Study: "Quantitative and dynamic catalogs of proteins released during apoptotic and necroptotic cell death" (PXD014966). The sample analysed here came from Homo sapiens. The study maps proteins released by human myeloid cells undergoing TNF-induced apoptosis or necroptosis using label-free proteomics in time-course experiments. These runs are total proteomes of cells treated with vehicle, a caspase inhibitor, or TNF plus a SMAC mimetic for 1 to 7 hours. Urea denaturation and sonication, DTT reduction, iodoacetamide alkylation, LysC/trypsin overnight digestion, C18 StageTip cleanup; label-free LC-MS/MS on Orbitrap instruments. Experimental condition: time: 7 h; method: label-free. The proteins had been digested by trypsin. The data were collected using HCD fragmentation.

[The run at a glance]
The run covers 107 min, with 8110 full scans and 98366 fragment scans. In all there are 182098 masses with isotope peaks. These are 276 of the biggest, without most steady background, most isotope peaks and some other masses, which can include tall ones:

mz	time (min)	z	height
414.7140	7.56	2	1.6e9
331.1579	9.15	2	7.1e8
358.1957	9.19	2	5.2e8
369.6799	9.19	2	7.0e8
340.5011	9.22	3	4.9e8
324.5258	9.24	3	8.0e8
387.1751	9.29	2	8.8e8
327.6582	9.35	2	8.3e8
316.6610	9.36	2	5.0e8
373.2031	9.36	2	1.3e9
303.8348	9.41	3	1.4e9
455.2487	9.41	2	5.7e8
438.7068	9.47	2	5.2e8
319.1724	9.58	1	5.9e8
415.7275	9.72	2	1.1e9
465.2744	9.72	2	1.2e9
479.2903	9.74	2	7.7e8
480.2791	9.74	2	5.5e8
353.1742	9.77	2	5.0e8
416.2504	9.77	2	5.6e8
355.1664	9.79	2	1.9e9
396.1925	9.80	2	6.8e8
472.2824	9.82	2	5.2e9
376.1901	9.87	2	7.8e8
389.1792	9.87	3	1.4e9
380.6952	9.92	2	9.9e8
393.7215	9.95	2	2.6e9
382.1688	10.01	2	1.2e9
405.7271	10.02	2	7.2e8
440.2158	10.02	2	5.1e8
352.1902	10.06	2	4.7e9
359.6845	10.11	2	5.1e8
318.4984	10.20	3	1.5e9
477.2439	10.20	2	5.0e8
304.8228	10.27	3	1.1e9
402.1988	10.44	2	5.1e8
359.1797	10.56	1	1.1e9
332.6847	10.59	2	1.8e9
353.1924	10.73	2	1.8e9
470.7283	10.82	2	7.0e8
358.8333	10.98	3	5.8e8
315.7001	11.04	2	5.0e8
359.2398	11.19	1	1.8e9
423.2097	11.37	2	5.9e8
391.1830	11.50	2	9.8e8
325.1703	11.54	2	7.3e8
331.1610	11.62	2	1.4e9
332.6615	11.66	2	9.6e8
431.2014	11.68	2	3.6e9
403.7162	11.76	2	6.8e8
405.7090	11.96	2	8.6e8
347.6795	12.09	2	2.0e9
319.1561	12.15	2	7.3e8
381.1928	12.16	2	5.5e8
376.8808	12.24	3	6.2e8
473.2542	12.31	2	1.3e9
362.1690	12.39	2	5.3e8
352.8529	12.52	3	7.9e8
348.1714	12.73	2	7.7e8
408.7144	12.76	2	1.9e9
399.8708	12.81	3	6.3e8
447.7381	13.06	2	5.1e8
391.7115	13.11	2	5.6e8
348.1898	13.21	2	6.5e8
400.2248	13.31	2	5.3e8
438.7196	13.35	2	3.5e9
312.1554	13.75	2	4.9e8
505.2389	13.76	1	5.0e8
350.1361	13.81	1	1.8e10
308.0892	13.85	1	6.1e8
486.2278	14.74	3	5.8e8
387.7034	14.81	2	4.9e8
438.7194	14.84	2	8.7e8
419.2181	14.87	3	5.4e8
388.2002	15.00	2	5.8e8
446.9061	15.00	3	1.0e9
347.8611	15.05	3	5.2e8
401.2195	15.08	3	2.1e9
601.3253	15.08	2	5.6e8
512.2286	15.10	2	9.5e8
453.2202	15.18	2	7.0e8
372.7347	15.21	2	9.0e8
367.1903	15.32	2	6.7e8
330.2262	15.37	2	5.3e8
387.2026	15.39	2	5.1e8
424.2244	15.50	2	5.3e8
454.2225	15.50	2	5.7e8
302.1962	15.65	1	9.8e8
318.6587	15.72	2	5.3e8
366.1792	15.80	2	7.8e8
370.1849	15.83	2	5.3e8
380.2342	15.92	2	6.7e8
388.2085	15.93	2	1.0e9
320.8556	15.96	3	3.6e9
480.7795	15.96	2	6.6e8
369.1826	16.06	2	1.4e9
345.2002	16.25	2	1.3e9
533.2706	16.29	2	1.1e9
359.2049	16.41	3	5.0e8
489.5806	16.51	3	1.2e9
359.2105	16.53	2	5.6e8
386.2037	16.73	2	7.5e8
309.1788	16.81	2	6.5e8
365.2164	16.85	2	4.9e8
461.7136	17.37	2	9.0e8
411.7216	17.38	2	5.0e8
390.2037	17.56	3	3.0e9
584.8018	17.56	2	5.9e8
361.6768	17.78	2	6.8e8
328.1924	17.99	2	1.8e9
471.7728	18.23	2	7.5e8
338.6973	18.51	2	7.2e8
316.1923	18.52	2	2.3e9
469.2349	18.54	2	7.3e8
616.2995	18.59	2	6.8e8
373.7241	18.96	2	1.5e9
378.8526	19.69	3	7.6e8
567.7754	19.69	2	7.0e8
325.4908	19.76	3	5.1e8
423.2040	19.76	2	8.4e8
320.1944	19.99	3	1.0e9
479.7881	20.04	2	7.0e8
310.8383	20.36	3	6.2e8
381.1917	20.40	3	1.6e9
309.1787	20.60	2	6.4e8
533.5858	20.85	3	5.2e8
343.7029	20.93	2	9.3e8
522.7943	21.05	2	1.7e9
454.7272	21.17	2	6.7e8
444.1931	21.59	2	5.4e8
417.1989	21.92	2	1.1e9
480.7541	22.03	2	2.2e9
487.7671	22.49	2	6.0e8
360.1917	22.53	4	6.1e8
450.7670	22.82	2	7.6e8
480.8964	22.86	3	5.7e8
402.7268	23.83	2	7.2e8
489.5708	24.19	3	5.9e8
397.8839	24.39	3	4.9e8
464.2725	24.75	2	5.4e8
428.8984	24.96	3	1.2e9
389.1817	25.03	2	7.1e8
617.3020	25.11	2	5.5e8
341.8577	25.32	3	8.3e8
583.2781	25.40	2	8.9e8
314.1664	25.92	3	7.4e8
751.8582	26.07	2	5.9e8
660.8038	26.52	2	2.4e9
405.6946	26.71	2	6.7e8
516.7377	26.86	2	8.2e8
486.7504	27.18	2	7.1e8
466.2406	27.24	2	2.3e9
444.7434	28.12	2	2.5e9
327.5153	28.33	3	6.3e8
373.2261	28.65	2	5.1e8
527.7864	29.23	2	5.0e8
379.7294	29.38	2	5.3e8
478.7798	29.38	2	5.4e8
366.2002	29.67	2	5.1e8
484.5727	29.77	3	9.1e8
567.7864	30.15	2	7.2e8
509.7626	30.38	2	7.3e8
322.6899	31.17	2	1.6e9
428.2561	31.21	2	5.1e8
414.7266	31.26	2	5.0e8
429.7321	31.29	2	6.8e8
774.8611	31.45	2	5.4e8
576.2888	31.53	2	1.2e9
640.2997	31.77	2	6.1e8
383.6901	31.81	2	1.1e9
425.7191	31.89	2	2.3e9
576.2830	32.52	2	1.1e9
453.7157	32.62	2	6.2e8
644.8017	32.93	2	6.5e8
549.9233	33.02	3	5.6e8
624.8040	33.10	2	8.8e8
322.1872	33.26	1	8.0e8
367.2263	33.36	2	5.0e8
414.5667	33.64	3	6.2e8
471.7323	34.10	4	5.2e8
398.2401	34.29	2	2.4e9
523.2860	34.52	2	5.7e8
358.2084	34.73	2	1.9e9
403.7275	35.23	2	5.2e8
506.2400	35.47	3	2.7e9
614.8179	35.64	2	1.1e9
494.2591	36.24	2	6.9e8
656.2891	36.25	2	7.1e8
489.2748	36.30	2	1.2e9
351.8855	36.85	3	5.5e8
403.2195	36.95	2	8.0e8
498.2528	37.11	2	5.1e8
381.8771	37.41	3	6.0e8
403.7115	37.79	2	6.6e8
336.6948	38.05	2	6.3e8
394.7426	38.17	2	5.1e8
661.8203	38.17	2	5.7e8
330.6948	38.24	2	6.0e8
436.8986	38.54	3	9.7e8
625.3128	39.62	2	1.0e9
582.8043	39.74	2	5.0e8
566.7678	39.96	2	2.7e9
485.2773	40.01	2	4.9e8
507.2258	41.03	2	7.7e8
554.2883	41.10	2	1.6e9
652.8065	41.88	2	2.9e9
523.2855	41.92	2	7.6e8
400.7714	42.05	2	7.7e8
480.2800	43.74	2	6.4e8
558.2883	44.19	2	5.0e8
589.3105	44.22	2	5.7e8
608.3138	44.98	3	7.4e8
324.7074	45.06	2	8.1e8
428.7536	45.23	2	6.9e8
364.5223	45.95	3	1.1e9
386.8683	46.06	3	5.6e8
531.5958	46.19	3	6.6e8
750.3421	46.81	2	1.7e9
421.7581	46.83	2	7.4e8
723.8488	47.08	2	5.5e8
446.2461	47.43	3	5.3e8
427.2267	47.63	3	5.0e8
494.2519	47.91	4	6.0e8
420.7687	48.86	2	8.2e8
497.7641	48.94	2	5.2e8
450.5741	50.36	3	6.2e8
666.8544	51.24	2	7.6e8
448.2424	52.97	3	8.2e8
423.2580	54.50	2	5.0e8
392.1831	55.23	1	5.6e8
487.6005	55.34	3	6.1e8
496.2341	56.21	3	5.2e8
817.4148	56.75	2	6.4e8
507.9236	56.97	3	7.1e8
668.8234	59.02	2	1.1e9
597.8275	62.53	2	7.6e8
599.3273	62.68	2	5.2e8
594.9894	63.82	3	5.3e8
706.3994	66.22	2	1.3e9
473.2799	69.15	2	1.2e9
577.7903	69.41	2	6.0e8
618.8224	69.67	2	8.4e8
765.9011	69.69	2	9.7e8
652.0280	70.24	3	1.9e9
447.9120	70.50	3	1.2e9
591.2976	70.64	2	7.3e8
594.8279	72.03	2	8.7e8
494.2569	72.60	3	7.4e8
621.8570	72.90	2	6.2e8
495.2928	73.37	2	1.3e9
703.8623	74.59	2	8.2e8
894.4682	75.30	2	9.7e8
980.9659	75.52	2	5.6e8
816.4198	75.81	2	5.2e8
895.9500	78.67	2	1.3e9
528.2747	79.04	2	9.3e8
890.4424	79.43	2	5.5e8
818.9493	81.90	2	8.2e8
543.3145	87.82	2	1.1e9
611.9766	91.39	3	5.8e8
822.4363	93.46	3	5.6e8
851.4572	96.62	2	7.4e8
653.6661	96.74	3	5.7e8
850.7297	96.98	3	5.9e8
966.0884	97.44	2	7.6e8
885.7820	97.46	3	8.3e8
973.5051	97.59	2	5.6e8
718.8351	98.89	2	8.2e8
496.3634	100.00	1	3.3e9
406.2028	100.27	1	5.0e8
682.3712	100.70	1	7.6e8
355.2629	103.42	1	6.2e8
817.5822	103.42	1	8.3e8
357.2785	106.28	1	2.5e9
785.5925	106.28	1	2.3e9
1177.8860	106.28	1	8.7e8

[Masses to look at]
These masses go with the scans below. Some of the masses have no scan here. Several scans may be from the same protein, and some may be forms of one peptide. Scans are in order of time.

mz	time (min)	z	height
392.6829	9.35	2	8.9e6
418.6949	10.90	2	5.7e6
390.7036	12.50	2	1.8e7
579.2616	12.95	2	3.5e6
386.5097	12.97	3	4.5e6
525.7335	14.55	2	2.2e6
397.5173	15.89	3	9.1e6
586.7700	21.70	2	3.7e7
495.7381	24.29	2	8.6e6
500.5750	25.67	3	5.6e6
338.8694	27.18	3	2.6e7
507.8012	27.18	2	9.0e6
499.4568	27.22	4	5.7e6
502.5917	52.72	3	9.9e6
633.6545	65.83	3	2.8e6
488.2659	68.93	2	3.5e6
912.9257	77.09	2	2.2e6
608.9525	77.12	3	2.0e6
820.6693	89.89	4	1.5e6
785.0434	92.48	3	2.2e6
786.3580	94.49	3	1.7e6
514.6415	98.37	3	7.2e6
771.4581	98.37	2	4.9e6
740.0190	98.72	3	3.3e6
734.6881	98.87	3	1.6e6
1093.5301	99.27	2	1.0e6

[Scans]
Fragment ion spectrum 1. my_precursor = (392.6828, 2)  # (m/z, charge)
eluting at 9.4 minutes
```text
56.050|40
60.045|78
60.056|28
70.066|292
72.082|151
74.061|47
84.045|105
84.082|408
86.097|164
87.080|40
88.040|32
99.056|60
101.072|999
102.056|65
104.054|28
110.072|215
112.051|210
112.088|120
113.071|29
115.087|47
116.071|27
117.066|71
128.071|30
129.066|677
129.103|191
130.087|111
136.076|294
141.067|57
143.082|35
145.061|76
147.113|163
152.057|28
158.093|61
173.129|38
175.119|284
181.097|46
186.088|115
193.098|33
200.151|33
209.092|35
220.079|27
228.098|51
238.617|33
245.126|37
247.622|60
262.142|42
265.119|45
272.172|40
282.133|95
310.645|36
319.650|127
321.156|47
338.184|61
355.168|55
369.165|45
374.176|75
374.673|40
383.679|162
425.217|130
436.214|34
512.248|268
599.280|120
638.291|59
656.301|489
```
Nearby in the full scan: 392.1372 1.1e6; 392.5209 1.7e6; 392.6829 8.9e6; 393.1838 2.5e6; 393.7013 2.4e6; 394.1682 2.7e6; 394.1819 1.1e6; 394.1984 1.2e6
Top hit: GAGSSSYR
Conf.: secure, 99%
Source protein: Forkhead box protein K1 (FOXK1, P85037)
Peak assignments:
175.119  y1
338.184  y2
425.217  y3
512.248  y4
599.280  y5
656.301  y6
129.066  b2
186.088  b3
321.156  y2-NH3
247.622  y4-H2O++
638.291  y6-H2O
319.650  y6-H2O++
355.168  y7-H2O++
101.072  a2
158.093  a3
383.679  precursor-H2O++
117.066  int. GS-CO
145.061  int. GS
60.045  imm S
112.088  imm R-NH3
136.076  imm Y

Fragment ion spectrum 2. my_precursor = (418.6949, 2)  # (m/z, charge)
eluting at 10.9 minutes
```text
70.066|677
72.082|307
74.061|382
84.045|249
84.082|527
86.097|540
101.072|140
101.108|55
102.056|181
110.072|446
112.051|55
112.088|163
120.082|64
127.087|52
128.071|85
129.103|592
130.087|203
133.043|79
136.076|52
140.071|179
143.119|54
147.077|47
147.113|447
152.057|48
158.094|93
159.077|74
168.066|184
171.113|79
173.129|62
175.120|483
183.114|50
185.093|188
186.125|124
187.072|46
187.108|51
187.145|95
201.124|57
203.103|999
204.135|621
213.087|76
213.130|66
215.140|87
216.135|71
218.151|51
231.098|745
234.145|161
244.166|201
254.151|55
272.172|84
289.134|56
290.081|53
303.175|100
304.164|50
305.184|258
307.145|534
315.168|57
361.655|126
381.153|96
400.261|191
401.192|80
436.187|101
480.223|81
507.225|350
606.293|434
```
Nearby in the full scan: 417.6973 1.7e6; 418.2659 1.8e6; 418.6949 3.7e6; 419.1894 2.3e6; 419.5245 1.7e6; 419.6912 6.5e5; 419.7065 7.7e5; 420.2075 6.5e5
Top hit: TEVAEC(+57.02)K
Conf.: secure, 99%
Source protein: General transcription factor 3C polypeptide 4 (GTF3C4, Q9UKN8)
Peak assignments:
147.113  y1
307.145  y2
436.187  y3
507.225  y4
606.293  y5
231.098  b2
129.103  y1-H2O
130.087  y1-NH3
289.134  y2-H2O
213.087  b2-H2O
74.061  a1
203.103  a2
72.082  imm V
84.045  imm E-H2O
84.082  imm K-NH3
101.108  imm K
102.056  imm E
133.043  imm C(cam)

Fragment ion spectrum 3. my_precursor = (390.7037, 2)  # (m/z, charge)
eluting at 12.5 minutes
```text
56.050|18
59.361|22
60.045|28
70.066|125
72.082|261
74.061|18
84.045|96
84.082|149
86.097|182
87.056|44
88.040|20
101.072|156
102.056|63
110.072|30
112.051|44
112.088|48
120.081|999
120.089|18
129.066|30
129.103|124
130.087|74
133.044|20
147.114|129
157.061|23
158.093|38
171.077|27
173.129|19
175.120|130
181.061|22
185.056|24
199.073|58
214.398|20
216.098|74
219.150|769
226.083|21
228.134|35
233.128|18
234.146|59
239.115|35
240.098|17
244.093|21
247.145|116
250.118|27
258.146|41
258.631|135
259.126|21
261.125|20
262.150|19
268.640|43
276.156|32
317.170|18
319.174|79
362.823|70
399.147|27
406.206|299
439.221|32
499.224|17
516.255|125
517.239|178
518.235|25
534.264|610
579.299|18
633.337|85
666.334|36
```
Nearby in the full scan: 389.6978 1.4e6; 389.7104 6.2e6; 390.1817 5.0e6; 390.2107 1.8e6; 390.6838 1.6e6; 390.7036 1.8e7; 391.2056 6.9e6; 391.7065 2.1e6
Top hit: FVQSGSR
Conf.: probable, 85%
Runners-up: FVQSSGR - outside chance, 10%
Source protein: Multifunctional procollagen lysine hydroxylase and glycosyltransferase LH3 (PLOD3, O60568)
Peak assignments (best match):
175.120  y1
262.150  y2
319.174  y3
406.206  y4
534.264  y5
633.337  y6
317.170  y6++
247.145  b2
158.093  y1-NH3
516.255  y5-H2O
517.239  y5-NH3
258.631  y5-H2O++
259.126  y5-NH3++
219.150  a2
216.098  int. QS
228.134  int. VQ
60.045  imm S
72.082  imm V
84.045  imm Q-NH3
101.072  imm Q
112.088  imm R-NH3
120.081  imm F

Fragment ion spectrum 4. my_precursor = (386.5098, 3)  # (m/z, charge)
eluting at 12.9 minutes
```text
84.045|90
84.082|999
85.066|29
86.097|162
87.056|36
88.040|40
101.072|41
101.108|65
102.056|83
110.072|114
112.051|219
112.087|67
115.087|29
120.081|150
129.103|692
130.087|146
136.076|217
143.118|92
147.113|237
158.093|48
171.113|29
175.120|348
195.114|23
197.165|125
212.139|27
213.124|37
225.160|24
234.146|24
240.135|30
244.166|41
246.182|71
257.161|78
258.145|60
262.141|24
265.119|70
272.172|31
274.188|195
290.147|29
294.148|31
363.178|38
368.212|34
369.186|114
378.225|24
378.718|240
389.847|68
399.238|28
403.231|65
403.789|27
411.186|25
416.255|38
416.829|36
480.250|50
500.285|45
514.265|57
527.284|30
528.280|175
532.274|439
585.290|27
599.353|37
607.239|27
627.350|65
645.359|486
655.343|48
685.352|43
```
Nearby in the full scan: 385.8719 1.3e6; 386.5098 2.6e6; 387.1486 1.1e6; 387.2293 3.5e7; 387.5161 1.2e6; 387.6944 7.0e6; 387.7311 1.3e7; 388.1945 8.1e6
Top hit: KM(+15.99)ESDFEQK
Conf.: probable, 90%
Source protein: Protein diaphanous homolog 1 (DIAPH1, O60610)
Peak assignments:
147.113  y1
607.239  b5
129.103  y1-H2O
130.087  y1-NH3
257.161  y2-H2O
258.145  y2-NH3
212.139  b2-CH4SO
101.108  a1
84.045  imm E-H2O
84.082  imm K-NH3
88.040  imm D
101.072  imm Q
102.056  imm E
120.081  imm F

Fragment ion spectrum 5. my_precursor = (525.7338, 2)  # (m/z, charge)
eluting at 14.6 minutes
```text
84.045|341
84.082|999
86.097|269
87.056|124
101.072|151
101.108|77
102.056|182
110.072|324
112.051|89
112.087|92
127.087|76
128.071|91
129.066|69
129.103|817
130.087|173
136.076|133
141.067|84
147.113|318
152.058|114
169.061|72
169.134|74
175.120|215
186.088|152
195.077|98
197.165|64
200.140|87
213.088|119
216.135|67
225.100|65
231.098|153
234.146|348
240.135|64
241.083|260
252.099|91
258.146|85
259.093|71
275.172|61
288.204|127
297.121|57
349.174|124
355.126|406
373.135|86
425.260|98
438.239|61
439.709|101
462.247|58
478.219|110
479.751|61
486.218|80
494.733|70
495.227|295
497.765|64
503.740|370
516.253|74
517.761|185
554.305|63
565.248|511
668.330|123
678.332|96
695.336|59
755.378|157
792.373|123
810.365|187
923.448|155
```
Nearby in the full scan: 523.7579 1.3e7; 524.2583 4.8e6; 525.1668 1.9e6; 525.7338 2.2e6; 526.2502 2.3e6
Top hit: EENLSEDSK
Conf.: secure, 99%
Source protein: Sex comb on midleg-like protein 2 (SCML2, Q9UQR0)
Peak assignments:
147.113  y1
234.146  y2
349.174  y3
478.219  y4
565.248  y5
678.332  y6
792.373  y7
259.093  b2
373.135  b3
486.218  b4
129.103  y1-H2O
130.087  y1-NH3
216.135  y2-H2O
241.083  b2-H2O
355.126  b3-H2O
102.056  a1
231.098  a2
84.045  imm E-H2O
84.082  imm K-NH3
86.097  imm L/I
87.056  imm N
101.108  imm K
Further peaks fit a co-eluting peptide: KLDEQYQK [z=2] - y2 275.172, y3 438.239, y5 695.336, y6 810.365, y7 923.448

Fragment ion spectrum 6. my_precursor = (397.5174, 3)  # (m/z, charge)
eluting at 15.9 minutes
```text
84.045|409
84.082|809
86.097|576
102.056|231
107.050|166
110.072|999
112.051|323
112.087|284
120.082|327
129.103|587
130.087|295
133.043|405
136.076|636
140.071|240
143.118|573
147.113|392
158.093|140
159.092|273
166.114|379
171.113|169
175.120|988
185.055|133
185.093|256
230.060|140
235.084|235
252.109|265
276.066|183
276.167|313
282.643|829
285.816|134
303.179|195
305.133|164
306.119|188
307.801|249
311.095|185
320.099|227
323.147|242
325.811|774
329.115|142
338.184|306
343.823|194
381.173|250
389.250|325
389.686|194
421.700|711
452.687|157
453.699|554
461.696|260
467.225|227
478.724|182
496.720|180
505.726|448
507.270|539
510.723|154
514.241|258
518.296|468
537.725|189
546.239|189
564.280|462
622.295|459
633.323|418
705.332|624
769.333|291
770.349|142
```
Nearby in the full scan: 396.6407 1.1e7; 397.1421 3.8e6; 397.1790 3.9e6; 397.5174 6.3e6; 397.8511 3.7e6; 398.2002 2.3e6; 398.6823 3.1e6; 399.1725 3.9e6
Top hit: VANHM(+15.99)DGFQR
Conf.: secure, 99%
Source protein: Phosphatidylinositol-3-phosphatase SAC1 (SACM1L, Q9NTJ5)
Peak assignments:
175.120  y1
303.179  y2
507.270  y4
622.295  y5
769.333  y6
453.699  y7++
510.723  y8++
546.239  y9++
171.113  b2
158.093  y1-NH3
705.332  y6-CH4SO
421.700  y7-CH4SO++
478.724  y8-CH4SO++
514.241  y9-CH4SO++
537.725  y9-NH3++
143.118  a2
323.147  int. ANH
84.045  imm Q-NH3
110.072  imm H
112.087  imm R-NH3
120.082  imm F

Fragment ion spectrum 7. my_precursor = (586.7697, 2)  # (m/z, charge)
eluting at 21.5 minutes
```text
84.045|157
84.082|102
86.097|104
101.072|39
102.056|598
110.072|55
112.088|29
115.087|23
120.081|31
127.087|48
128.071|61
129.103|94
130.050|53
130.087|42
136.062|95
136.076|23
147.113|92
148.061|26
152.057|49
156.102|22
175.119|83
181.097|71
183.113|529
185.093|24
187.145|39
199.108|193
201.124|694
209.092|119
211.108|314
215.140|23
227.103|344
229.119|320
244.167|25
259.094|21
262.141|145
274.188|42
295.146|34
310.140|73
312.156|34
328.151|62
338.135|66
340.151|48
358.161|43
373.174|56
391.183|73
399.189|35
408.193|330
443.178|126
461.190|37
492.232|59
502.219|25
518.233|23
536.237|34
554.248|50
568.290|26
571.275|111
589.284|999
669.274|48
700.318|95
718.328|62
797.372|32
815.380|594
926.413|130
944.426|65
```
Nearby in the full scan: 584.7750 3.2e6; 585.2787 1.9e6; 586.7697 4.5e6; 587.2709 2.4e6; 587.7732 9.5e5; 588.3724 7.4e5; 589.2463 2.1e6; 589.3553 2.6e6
Top hit: EVEPEPTEDK
Conf.: secure, 99%
Source protein: Eukaryotic translation initiation factor 2 subunit 2 (EIF2S2, P20042)
Peak assignments:
147.113  y1
262.141  y2
391.183  y3
492.232  y4
589.284  y5
295.146  y5++
718.328  y6
815.380  y7
408.193  y7++
944.426  y8
229.119  b2
358.161  b3
129.103  y1-H2O
130.087  y1-NH3
373.174  y3-H2O
571.275  y5-H2O
700.318  y6-H2O
797.372  y7-H2O
399.189  y7-H2O++
926.413  y8-H2O
211.108  b2-H2O
340.151  b3-H2O
102.056  a1
201.124  a2
181.097  int. PT-H2O
199.108  int. PT
209.092  int. EP-H2O
227.103  int. EP
310.140  int. EPT-H2O
328.151  int. EPT
443.178  int. PTED
554.248  int. PEPTE
669.274  int. PEPTED
84.045  imm E-H2O
84.082  imm K-NH3

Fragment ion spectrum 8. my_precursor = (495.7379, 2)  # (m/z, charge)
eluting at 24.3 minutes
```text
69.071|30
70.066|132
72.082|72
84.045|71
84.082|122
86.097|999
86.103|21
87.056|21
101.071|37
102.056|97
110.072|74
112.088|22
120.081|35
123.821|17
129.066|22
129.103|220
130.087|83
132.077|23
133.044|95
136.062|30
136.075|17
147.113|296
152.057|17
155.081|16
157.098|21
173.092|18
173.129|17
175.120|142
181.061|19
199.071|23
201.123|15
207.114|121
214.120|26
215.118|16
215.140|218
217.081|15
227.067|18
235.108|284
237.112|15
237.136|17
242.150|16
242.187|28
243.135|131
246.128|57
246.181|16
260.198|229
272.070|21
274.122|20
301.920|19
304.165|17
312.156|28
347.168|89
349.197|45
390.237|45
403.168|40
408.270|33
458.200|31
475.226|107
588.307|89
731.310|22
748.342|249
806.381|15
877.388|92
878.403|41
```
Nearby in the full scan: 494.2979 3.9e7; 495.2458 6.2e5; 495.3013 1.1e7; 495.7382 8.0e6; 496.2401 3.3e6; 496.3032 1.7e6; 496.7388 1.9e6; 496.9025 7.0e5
Top hit: IEC(+57.02)LQGDR
Conf.: secure, 99%
Source protein: TRAF3-interacting JNK-activating modulator (TRAF3IP3, Q9Y228)
Peak assignments:
175.120  y1
347.168  y3
475.226  y4
588.307  y5
748.342  y6
877.388  y7
243.135  b2
403.168  b3
458.200  y4-NH3
731.310  y6-NH3
215.140  a2
242.150  int. LQ
246.128  int. C(+57.02)L-CO
274.122  int. C(+57.02)L
84.045  imm E-H2O
86.097  imm L/I
101.071  imm Q
102.056  imm E
112.088  imm R-NH3
133.044  imm C(cam)

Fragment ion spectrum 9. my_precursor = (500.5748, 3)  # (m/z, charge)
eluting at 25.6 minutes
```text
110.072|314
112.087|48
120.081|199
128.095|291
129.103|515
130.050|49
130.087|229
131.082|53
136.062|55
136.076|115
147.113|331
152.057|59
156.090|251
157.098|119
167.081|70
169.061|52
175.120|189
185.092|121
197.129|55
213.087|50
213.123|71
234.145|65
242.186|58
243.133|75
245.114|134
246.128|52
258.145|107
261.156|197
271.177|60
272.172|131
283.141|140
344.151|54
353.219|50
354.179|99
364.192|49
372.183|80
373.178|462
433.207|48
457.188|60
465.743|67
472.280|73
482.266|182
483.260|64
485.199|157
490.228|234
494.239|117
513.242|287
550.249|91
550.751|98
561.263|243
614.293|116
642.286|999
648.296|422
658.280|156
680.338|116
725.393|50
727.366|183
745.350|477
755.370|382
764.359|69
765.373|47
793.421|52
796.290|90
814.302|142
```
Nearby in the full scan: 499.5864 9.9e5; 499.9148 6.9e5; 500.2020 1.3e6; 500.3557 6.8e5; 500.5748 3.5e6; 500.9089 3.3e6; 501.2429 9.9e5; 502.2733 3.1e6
Top hit: GRSPDELPSAGGDGGK
Conf.: secure, 99%
Source protein: Protein diaphanous homolog 1 (DIAPH1, O60610)
Peak assignments:
147.113  y1
261.156  y3
131.082  y3++
433.207  y5
490.228  y6
561.263  y7
648.296  y8
745.350  y9
373.178  y9++
494.239  y11++
513.242  b5
642.286  b6
755.370  b7
129.103  y1-H2O
130.087  y1-NH3
614.293  a6
157.098  int. SP-CO
167.081  int. SP-H2O
185.092  int. SP
213.087  int. PD
243.133  int. EL
485.199  int. PSAGGD
112.087  imm R-NH3

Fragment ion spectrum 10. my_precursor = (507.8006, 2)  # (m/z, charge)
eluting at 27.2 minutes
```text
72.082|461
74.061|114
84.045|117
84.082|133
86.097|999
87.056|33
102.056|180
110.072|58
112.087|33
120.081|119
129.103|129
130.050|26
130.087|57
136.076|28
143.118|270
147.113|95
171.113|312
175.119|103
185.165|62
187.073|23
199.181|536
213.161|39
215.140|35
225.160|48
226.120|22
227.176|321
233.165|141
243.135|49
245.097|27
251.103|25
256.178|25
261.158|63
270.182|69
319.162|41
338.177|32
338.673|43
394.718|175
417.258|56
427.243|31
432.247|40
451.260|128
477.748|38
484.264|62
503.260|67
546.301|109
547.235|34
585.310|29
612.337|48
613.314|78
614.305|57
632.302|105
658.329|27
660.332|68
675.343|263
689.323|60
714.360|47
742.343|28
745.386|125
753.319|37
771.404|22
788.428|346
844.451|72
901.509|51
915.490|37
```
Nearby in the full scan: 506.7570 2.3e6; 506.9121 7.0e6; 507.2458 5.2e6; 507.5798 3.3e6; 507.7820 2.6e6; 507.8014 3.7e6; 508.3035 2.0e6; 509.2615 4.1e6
Top hit: ILIEENRK
Conf.: secure, 99%
Source protein: Multifunctional procollagen lysine hydroxylase and glycosyltransferase LH3 (PLOD3, O60568)
Peak assignments:
147.113  y1
417.258  y3
546.301  y4
675.343  y5
338.177  y5++
788.428  y6
394.718  y6++
901.509  y7
451.260  y7++
227.176  b2
129.103  y1-H2O
130.087  y1-NH3
771.404  y6-NH3
199.181  a2
215.140  int. IE-CO
243.135  int. IE
84.045  imm E-H2O
84.082  imm K-NH3
86.097  imm L/I
87.056  imm N
102.056  imm E
112.087  imm R-NH3
Further peaks fit a co-eluting peptide: VAVLENQNK [z=2] - b2 171.113, y2 261.158, b3 270.182, y4 503.260, y5 632.302, y6 745.386, y7 844.451, y8 915.490

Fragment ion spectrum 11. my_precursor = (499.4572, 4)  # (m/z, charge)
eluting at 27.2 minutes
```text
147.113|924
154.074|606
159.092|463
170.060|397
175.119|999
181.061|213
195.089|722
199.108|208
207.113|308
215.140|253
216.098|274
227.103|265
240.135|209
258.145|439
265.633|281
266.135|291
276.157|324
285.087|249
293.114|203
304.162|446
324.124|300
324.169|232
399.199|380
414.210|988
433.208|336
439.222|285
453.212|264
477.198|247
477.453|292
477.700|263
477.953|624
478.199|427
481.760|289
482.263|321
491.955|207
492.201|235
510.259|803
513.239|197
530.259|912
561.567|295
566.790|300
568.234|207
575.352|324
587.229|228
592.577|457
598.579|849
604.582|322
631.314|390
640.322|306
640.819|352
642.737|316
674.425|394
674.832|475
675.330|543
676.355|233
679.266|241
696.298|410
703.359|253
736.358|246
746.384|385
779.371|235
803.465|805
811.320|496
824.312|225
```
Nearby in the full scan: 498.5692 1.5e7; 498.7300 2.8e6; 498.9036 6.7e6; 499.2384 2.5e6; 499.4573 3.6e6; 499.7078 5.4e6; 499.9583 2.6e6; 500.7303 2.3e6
Top hit: no confident match

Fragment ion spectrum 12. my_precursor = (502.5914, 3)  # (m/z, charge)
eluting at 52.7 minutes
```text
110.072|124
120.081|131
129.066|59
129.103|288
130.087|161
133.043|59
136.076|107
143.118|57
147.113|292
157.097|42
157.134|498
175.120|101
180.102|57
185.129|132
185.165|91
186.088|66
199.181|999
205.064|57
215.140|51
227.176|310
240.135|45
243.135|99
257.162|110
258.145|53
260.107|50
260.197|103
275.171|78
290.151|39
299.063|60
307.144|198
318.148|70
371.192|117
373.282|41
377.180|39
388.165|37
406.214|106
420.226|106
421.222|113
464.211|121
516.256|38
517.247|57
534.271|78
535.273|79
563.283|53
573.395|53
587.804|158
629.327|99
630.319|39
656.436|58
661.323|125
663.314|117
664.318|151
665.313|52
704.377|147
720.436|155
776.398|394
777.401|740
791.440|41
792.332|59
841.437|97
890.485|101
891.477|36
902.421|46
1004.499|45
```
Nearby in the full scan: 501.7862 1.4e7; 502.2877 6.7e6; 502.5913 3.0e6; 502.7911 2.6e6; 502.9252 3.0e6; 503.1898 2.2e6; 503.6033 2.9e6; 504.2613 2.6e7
Top hit: ALM(+15.99)GLYHGQVLC(+57.02)K
Conf.: secure, 99%
Source protein: Trifunctional enzyme subunit alpha, mitochondrial (HADHA, P40939)
Peak assignments:
147.113  y1
307.144  y2
420.226  y3
704.377  y6
841.437  y7
421.222  y7++
1004.499  y8
587.804  y10++
661.323  y11++
185.129  b2
129.103  y1-H2O
130.087  y1-NH3
629.327  y11-CH4SO++
157.134  a2
318.148  int. LM(+15.99)G
110.072  imm H
133.043  imm C(cam)
136.076  imm Y

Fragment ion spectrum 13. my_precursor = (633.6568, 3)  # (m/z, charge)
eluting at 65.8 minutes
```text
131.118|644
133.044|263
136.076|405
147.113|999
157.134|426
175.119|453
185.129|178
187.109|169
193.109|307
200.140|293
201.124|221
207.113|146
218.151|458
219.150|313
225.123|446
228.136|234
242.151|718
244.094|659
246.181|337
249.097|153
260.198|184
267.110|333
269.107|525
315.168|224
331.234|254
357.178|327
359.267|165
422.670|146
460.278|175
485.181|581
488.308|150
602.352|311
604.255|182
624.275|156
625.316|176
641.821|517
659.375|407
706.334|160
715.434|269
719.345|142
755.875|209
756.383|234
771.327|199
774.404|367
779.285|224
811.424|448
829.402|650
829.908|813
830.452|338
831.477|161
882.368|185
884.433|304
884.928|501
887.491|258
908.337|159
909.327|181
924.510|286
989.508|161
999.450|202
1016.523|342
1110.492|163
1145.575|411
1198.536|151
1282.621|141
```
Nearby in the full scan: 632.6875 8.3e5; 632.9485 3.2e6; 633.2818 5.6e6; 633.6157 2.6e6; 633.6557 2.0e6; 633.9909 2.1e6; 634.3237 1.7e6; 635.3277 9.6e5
Top hit: IQFVEHEELDAQELAK
Conf.: secure, 99%
Source protein: Chondroitin sulfate synthase 1 (CHSY1, Q86X52)
Peak assignments:
147.113  y1
218.151  y2
331.234  y3
460.278  y4
659.375  y6
774.404  y7
887.491  y8
1016.523  y9
1145.575  y10
1282.621  y11
641.821  y11++
706.334  y12++
755.875  y13++
829.402  y14++
242.151  b2
200.140  y2-H2O
201.124  y2-NH3
756.383  y7-H2O
884.433  y15-H2O++
884.928  y15-NH3++
225.123  b2-NH3
829.908  y14++ M+1
Further peaks fit a co-eluting peptide: HMSEFM(+15.99)EC(+57.02)NLNELVK [z=3] - y2 246.181, b2 269.107, y3 359.267, b4 485.181, y4 488.308, y5 602.352, y6 715.434, b6 779.285, y8 989.508

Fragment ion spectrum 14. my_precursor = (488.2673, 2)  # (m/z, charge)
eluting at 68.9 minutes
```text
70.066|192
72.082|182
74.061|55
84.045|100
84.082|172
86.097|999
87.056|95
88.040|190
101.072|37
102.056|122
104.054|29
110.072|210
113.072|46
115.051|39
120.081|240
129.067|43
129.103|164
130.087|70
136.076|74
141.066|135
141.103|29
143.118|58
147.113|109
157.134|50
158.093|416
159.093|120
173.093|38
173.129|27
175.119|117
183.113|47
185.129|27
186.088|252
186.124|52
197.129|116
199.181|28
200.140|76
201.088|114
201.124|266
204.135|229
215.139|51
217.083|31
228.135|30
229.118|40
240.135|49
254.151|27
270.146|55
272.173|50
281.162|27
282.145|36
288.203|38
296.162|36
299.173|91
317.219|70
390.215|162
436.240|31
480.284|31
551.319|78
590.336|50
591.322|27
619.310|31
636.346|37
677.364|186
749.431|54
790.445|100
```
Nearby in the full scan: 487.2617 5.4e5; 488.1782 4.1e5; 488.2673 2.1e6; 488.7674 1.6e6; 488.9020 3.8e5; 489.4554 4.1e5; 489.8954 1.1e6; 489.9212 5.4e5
Top hit: NALSSLWGK
Conf.: secure, 99%
Source protein: Eukaryotic translation initiation factor 3 subunit E (EIF3E, P60228)
Peak assignments:
147.113  y1
204.135  y2
390.215  y3
590.336  y5
677.364  y6
790.445  y7
186.088  b2
299.173  b3
129.103  y1-H2O
130.087  y1-NH3
186.124  y2-H2O
281.162  b3-H2O
282.145  b3-NH3
87.056  a1
158.093  a2
157.134  int. AL-CO
173.129  int. LS-CO
183.113  int. LS-H2O
185.129  int. AL
201.124  int. LS
84.082  imm K-NH3
86.097  imm L/I
159.093  imm W

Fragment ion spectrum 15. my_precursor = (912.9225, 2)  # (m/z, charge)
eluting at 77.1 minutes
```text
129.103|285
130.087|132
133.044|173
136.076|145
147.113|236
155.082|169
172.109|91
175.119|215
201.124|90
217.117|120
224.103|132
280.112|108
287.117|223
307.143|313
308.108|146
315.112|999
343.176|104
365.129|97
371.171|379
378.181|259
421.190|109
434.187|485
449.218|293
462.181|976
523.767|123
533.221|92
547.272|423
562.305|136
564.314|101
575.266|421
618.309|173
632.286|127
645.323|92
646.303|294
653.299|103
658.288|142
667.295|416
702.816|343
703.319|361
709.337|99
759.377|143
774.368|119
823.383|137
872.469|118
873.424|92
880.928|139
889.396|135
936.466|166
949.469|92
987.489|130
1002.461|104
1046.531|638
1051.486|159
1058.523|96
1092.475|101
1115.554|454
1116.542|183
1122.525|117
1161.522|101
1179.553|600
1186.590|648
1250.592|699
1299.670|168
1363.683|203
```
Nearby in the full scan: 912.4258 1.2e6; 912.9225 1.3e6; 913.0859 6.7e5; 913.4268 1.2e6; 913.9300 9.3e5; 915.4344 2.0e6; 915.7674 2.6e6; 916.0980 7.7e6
Top hit: PGC(+57.02)FIAGADINM(+15.99)LAAC(+57.02)K
Conf.: secure, 99%
Source protein: Trifunctional enzyme subunit alpha, mitochondrial (HADHA, P40939)
Peak assignments:
147.113  y1
307.143  y2
378.181  y3
449.218  y4
562.305  y5
709.337  y6
823.383  y7
936.466  y8
1051.486  y9
1122.525  y10
1179.553  y11
1250.592  y12
1363.683  y13
155.082  b2
315.112  b3
462.181  b4
575.266  b5
646.303  b6
703.319  b7
774.368  b8
889.396  b9
1002.461  b10
129.103  y1-H2O
130.087  y1-NH3
872.469  y8-CH4SO
987.489  y9-CH4SO
1115.554  y11-CH4SO
1186.590  y12-CH4SO
1299.670  y13-CH4SO
287.117  a3
434.187  a4
547.272  a5
618.309  a6
880.928  precursor-CH4SO++
280.112  int. C(+57.02)F-CO
308.108  int. C(+57.02)F
365.129  int. GC(+57.02)F
421.190  int. C(+57.02)FI
133.044  imm C(cam)

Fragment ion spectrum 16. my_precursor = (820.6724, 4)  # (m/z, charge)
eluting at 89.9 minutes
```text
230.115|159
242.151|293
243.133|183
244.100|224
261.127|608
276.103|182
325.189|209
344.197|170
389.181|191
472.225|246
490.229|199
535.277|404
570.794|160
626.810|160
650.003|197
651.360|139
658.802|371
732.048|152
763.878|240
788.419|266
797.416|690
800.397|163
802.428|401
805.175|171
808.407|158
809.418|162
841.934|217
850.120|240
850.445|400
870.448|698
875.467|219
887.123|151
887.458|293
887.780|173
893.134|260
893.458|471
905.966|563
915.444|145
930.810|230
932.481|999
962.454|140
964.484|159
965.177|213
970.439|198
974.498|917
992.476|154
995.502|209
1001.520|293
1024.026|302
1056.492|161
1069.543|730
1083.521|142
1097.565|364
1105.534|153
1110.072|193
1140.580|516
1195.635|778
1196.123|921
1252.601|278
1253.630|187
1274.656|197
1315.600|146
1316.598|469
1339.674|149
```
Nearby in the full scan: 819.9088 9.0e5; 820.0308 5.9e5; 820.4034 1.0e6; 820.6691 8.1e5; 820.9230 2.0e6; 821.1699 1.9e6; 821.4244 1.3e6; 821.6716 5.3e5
Top hit: LM(+15.99)QTLEGTPVFVHAGPFANIAHGNSSIIADR
Conf.: secure, 99%
Source protein: C-1-tetrahydrofolate synthase, cytoplasmic (MTHFD1, P11586)
Peak assignments:
875.467  y8
932.481  y9
1069.543  y10
535.277  y10++
1140.580  y11
570.794  y11++
841.934  y16++
870.448  y17++
905.966  y18++
974.498  y19++
650.003  y19+++
1024.026  y20++
1097.565  y21++
732.048  y21+++
1195.635  y23++
797.416  y23+++
1274.656  y25++
850.120  y25+++
893.134  y26+++
930.810  y27+++
964.484  y28+++
261.127  b2
389.181  b3
490.229  b4
915.444  y9-NH3
325.189  b3-CH4SO
472.225  b4-H2O
970.439  b9-NH3
230.115  int. QT
243.133  int. LE
276.103  int. M(+15.99)Q
344.197  int. PVF
651.360  int. PVFVHA

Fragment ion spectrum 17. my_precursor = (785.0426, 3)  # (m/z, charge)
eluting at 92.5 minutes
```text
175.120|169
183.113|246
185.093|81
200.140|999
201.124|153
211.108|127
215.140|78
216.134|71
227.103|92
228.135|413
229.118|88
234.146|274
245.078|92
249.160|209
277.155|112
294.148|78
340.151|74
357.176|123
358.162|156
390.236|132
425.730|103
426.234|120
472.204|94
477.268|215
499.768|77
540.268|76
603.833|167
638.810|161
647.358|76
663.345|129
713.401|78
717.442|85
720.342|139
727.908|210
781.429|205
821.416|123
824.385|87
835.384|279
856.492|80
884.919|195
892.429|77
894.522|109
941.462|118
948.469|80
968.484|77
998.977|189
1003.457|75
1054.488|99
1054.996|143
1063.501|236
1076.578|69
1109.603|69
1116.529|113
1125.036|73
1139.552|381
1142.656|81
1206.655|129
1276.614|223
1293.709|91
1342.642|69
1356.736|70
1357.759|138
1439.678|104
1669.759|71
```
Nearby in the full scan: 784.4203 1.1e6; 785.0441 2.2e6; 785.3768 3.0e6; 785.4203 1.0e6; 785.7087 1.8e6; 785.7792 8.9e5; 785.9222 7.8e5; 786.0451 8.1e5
Top hit: NLEDLVTEYHGNFSAWSGVSK
Conf.: secure, 99%
Source protein: Cytokine receptor common subunit gamma (IL2RG, P31785)
Peak assignments:
234.146  y2
390.236  y4
477.268  y5
663.345  y6
821.416  y8
968.484  y9
1139.552  y11
1276.614  y12
638.810  y12++
1439.678  y13
720.342  y13++
1669.759  y15
835.384  y15++
884.919  y16++
941.462  y17++
998.977  y18++
1063.501  y19++
228.135  b2
357.176  b3
472.204  b4
216.134  y2-H2O
1054.488  y19-H2O++
1054.996  y19-NH3++
211.108  b2-NH3
340.151  b3-NH3
200.140  a2
183.113  int. VT-H2O
201.124  int. VT
229.118  int. DL
245.078  int. ED
358.162  int. LED

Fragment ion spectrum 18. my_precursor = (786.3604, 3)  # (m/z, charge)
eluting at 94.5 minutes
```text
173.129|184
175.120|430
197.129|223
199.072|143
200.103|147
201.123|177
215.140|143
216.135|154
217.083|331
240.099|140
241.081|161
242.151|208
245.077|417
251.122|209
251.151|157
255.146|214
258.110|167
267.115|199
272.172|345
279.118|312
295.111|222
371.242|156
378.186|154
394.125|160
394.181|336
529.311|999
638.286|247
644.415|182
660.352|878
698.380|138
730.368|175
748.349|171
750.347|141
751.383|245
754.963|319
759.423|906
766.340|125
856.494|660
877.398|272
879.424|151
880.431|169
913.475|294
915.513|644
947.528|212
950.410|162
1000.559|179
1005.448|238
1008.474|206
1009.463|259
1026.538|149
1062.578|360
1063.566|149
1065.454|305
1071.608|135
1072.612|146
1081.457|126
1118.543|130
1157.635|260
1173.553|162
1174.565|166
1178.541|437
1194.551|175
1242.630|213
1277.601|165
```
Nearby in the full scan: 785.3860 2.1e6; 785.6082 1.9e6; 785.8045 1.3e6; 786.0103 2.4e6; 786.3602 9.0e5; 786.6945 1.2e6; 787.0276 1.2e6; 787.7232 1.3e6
Top hit: DEYDDLAESEQFGVVMGTVPR
Conf.: probable, 90%
Source protein: Protein diaphanous homolog 1 (DIAPH1, O60610)
Peak assignments:
175.120  y1
272.172  y2
371.242  y3
529.311  y5
660.352  y6
759.423  y7
915.513  y9
1062.578  y10
245.077  b2
255.146  y2-NH3
217.083  a2
394.125  int. YDD
Further peaks fit a co-eluting peptide: LHEEEIQELQAQIQEQHVQIDVDVSKPDLTAALR [z=5] - b2 251.151, y6 644.415, y8 856.494, b7 879.424, b8 1008.474

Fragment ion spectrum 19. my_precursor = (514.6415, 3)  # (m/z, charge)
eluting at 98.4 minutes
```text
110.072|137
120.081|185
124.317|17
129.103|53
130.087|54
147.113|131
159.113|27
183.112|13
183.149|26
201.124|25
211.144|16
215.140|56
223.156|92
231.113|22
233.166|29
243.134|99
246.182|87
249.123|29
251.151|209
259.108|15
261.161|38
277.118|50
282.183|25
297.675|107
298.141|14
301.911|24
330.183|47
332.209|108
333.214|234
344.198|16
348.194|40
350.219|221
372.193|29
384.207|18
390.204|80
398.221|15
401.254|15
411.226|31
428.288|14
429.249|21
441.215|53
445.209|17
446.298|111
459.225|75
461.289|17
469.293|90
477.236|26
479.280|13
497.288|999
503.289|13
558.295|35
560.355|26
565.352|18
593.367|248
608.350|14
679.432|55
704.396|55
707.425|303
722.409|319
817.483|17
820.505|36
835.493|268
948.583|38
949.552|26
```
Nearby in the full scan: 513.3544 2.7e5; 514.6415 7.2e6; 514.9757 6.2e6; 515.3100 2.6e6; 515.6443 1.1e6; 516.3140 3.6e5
Top hit: HLVFPLLEFLSVK
Conf.: secure, 99%
Source protein: Eukaryotic translation initiation factor 3 subunit E (EIF3E, P60228)
Peak assignments:
147.113  y1
246.182  y2
333.214  y3
446.298  y4
593.367  y5
722.409  y6
835.493  y7
948.583  y8
251.151  b2
350.219  b3
497.288  b4
297.675  b5++
707.425  b6
820.505  b7
949.552  b8
129.103  y1-H2O
130.087  y1-NH3
428.288  y4-H2O
215.140  y4-NH3++
704.396  y6-H2O
817.483  y7-H2O
332.209  b3-H2O
479.280  b4-H2O
223.156  a2
469.293  a4
679.432  a6
183.112  int. LS-H2O
183.149  int. PL-CO
201.124  int. LS
211.144  int. PL
233.166  int. FL-CO
243.134  int. LE
249.123  int. EF-CO
259.108  int. EF-H2O
261.161  int. FL
277.118  int. EF
330.183  int. FLS-H2O
344.198  int. VFP
348.194  int. FLS
372.193  int. LEF-H2O
390.204  int. LEF
477.236  int. EFLS
503.289  int. LLEF
110.072  imm H
120.081  imm F

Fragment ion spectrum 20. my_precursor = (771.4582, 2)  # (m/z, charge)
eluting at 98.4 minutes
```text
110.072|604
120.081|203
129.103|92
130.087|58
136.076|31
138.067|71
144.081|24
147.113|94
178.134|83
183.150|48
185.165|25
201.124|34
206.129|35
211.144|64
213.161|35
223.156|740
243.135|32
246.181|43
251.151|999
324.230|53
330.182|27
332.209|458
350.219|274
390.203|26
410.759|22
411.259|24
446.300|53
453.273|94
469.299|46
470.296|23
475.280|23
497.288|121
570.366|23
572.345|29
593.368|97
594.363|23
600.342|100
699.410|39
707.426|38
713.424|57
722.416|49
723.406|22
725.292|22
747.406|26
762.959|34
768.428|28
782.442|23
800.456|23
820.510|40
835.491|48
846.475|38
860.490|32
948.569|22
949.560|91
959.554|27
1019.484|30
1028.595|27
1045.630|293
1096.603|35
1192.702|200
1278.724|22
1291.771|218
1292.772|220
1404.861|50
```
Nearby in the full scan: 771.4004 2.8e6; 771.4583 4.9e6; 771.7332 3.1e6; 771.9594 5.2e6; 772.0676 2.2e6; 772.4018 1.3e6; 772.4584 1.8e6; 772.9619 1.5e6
Same neutral mass as scan 19, at another charge and at about the same time. Shared peaks include scan 19's b8, y1, y2, y4, y5, y6, y7 and y8.
Top hit: HLVFPLLEFLSVK
Conf.: secure, 99%
Source protein: Eukaryotic translation initiation factor 3 subunit E (EIF3E, P60228)
Peak assignments:
147.113  y1
246.181  y2
446.300  y4
593.368  y5
722.416  y6
835.491  y7
948.569  y8
1045.630  y9
1192.702  y10
1291.771  y11
1404.861  y12
251.151  b2
350.219  b3
497.288  b4
707.426  b6
820.510  b7
410.759  b7++
949.560  b8
475.280  b8++
129.103  y1-H2O
130.087  y1-NH3
1028.595  y9-NH3
332.209  b3-H2O
1278.724  b11-H2O
223.156  a2
183.150  int. PL-CO
185.165  int. LV-CO
201.124  int. LS
211.144  int. PL
213.161  int. LV
243.135  int. LE
324.230  int. PLL
390.203  int. LEF
453.273  int. PLLE
600.342  int. PLLEF
713.424  int. PLLEFL
110.072  imm H
120.081  imm F
411.259  b7++ M+1
1292.772  y11 M+1

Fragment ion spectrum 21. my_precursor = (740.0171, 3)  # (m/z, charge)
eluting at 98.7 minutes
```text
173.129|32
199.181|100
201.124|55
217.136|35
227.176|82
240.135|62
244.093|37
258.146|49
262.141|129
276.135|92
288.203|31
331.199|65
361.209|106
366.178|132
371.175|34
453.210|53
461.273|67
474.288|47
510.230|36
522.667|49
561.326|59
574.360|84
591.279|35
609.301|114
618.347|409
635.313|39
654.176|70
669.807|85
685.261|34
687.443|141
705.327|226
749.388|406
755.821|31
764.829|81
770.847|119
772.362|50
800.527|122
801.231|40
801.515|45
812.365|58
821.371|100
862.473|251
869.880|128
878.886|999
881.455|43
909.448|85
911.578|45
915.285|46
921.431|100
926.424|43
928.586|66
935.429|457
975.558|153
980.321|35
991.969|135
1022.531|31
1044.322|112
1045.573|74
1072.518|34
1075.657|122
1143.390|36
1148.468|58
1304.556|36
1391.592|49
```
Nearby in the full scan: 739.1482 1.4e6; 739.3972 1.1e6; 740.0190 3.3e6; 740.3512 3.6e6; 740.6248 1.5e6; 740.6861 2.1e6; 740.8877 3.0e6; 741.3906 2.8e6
Top hit: M(+15.99)EM(+15.99)DDFNEVFQILLNTVK
Conf.: probable, 90%
Source protein: Protein diaphanous homolog 1 (DIAPH1, O60610)
Peak assignments:
461.273  y4
574.360  y5
687.443  y6
800.527  y7
928.586  y8
1075.657  y9
654.176  b5
801.231  b6
915.285  b7
1044.322  b8
1143.390  b9

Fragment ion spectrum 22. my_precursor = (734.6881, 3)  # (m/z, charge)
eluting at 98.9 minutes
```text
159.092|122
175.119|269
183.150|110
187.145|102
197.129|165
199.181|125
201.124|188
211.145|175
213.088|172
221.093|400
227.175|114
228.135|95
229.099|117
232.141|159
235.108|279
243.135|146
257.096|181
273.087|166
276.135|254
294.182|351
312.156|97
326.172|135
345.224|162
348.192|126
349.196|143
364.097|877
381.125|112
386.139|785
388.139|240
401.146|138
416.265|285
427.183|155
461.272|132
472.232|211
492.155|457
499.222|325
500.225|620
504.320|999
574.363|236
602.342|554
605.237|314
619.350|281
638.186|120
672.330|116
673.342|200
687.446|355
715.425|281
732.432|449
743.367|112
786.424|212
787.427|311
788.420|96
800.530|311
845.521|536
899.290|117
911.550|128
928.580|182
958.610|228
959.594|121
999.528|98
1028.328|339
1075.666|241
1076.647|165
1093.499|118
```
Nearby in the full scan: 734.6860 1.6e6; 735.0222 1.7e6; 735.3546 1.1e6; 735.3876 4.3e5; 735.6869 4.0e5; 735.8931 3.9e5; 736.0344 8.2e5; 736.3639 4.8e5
Relative to scan 21, the neutral mass is about 15.99 Da lighter. Shared peaks include scan 21's y4, y5, y6, y7, y8 and y9. Moved by the same mass: scan 21's b5 to 638.186, b7 to 899.290, b8 to 1028.328.
Top hit: MEM(+15.99)DDFNEVFQILLNTVK
Conf.: favoured, 70%
Runners-up: M(+15.99)EMDDFNEVFQILLNTVK - outside chance, 20%
Source protein: Protein diaphanous homolog 1 (DIAPH1, O60610)
Peak assignments (best match):
461.272  y4
574.363  y5
687.446  y6
800.530  y7
928.580  y8
1075.666  y9
638.186  b5
899.290  b7
1028.328  b8
911.550  y8-NH3

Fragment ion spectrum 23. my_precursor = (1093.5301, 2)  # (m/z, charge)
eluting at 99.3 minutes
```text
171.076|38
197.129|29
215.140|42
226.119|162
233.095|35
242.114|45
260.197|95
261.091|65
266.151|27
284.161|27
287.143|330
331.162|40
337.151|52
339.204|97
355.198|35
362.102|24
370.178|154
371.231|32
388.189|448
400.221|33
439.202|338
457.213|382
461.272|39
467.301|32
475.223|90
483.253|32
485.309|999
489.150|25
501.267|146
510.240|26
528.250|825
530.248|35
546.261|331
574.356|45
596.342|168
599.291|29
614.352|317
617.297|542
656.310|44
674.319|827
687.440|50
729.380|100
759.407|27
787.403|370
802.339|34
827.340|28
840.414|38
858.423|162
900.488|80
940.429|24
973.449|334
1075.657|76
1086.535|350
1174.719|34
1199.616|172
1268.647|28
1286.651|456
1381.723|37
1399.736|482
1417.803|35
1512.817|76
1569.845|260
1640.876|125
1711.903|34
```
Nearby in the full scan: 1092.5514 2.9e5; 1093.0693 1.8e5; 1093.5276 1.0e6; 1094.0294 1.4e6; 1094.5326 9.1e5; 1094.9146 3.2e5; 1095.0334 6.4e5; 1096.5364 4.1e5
Against scan 21, the neutral mass is about 31.98 Da lighter. Recurring here: scan 21's y4, y5, y6 and y9.
Top hit: MEMDDFNEVFQILLNTVK
Conf.: probable, 90%
Source protein: Protein diaphanous homolog 1 (DIAPH1, O60610)
Peak assignments:
461.272  y4
574.356  y5
687.440  y6
1075.657  y9
1174.719  y10
1417.803  y12
261.091  b2
489.150  b4-H2O
233.095  a2

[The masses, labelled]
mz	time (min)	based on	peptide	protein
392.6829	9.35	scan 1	GAGSSSYR	FOXK1
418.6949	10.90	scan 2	TEVAEC(+57.02)K	GTF3C4
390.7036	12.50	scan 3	FVQSGSR	PLOD3
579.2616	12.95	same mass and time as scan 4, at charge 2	KM(+15.99)ESDFEQK	DIAPH1
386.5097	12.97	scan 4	KM(+15.99)ESDFEQK	DIAPH1
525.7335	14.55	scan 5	EENLSEDSK	SCML2
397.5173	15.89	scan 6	VANHM(+15.99)DGFQR	SACM1L
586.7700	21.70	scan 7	EVEPEPTEDK	EIF2S2
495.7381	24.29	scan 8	IEC(+57.02)LQGDR	TRAF3IP3
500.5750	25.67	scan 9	GRSPDELPSAGGDGGK	DIAPH1
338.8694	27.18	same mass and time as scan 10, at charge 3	ILIEENRK	PLOD3
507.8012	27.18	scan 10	ILIEENRK	PLOD3
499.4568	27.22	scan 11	unknown	-
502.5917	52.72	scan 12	ALM(+15.99)GLYHGQVLC(+57.02)K	HADHA
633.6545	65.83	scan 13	IQFVEHEELDAQELAK	CHSY1
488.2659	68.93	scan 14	NALSSLWGK	EIF3E
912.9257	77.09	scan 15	PGC(+57.02)FIAGADINM(+15.99)LAAC(+57.02)K	HADHA
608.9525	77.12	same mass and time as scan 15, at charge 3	PGC(+57.02)FIAGADINM(+15.99)LAAC(+57.02)K	HADHA
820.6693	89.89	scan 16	LM(+15.99)QTLEGTPVFVHAGPFANIAHGNSSIIADR	MTHFD1
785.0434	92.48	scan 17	NLEDLVTEYHGNFSAWSGVSK	IL2RG
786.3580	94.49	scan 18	DEYDDLAESEQFGVVMGTVPR	DIAPH1
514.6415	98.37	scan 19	HLVFPLLEFLSVK	EIF3E
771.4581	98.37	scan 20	HLVFPLLEFLSVK	EIF3E
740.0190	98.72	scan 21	M(+15.99)EM(+15.99)DDFNEVFQILLNTVK	DIAPH1
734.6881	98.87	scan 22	MEM(+15.99)DDFNEVFQILLNTVK (site uncertain)	DIAPH1
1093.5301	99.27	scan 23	MEMDDFNEVFQILLNTVK	DIAPH1

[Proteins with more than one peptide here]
- Scans 3 and 10: 2 peptides of Multifunctional procollagen lysine hydroxylase and glycosyltransferase LH3 (PLOD3, O60568). These scans cover residues 129-135 and 405-412 of its 738 residues.
- Scans 4, 9, 18, 21, 22 and 23: 4 peptides of Protein diaphanous homolog 1 (DIAPH1, O60610). These scans cover residues 20-35, 385-402, 504-512 and 912-932 of its 1272 residues.
- Scans 12 and 15: 2 peptides of Trifunctional enzyme subunit alpha, mitochondrial (HADHA, P40939). These scans cover residues 95-111 and 338-350 of its 763 residues.
- Scans 14, 19 and 20: 2 peptides of Eukaryotic translation initiation factor 3 subunit E (EIF3E, P60228). These scans cover residues 17-29 and 164-172 of its 445 residues.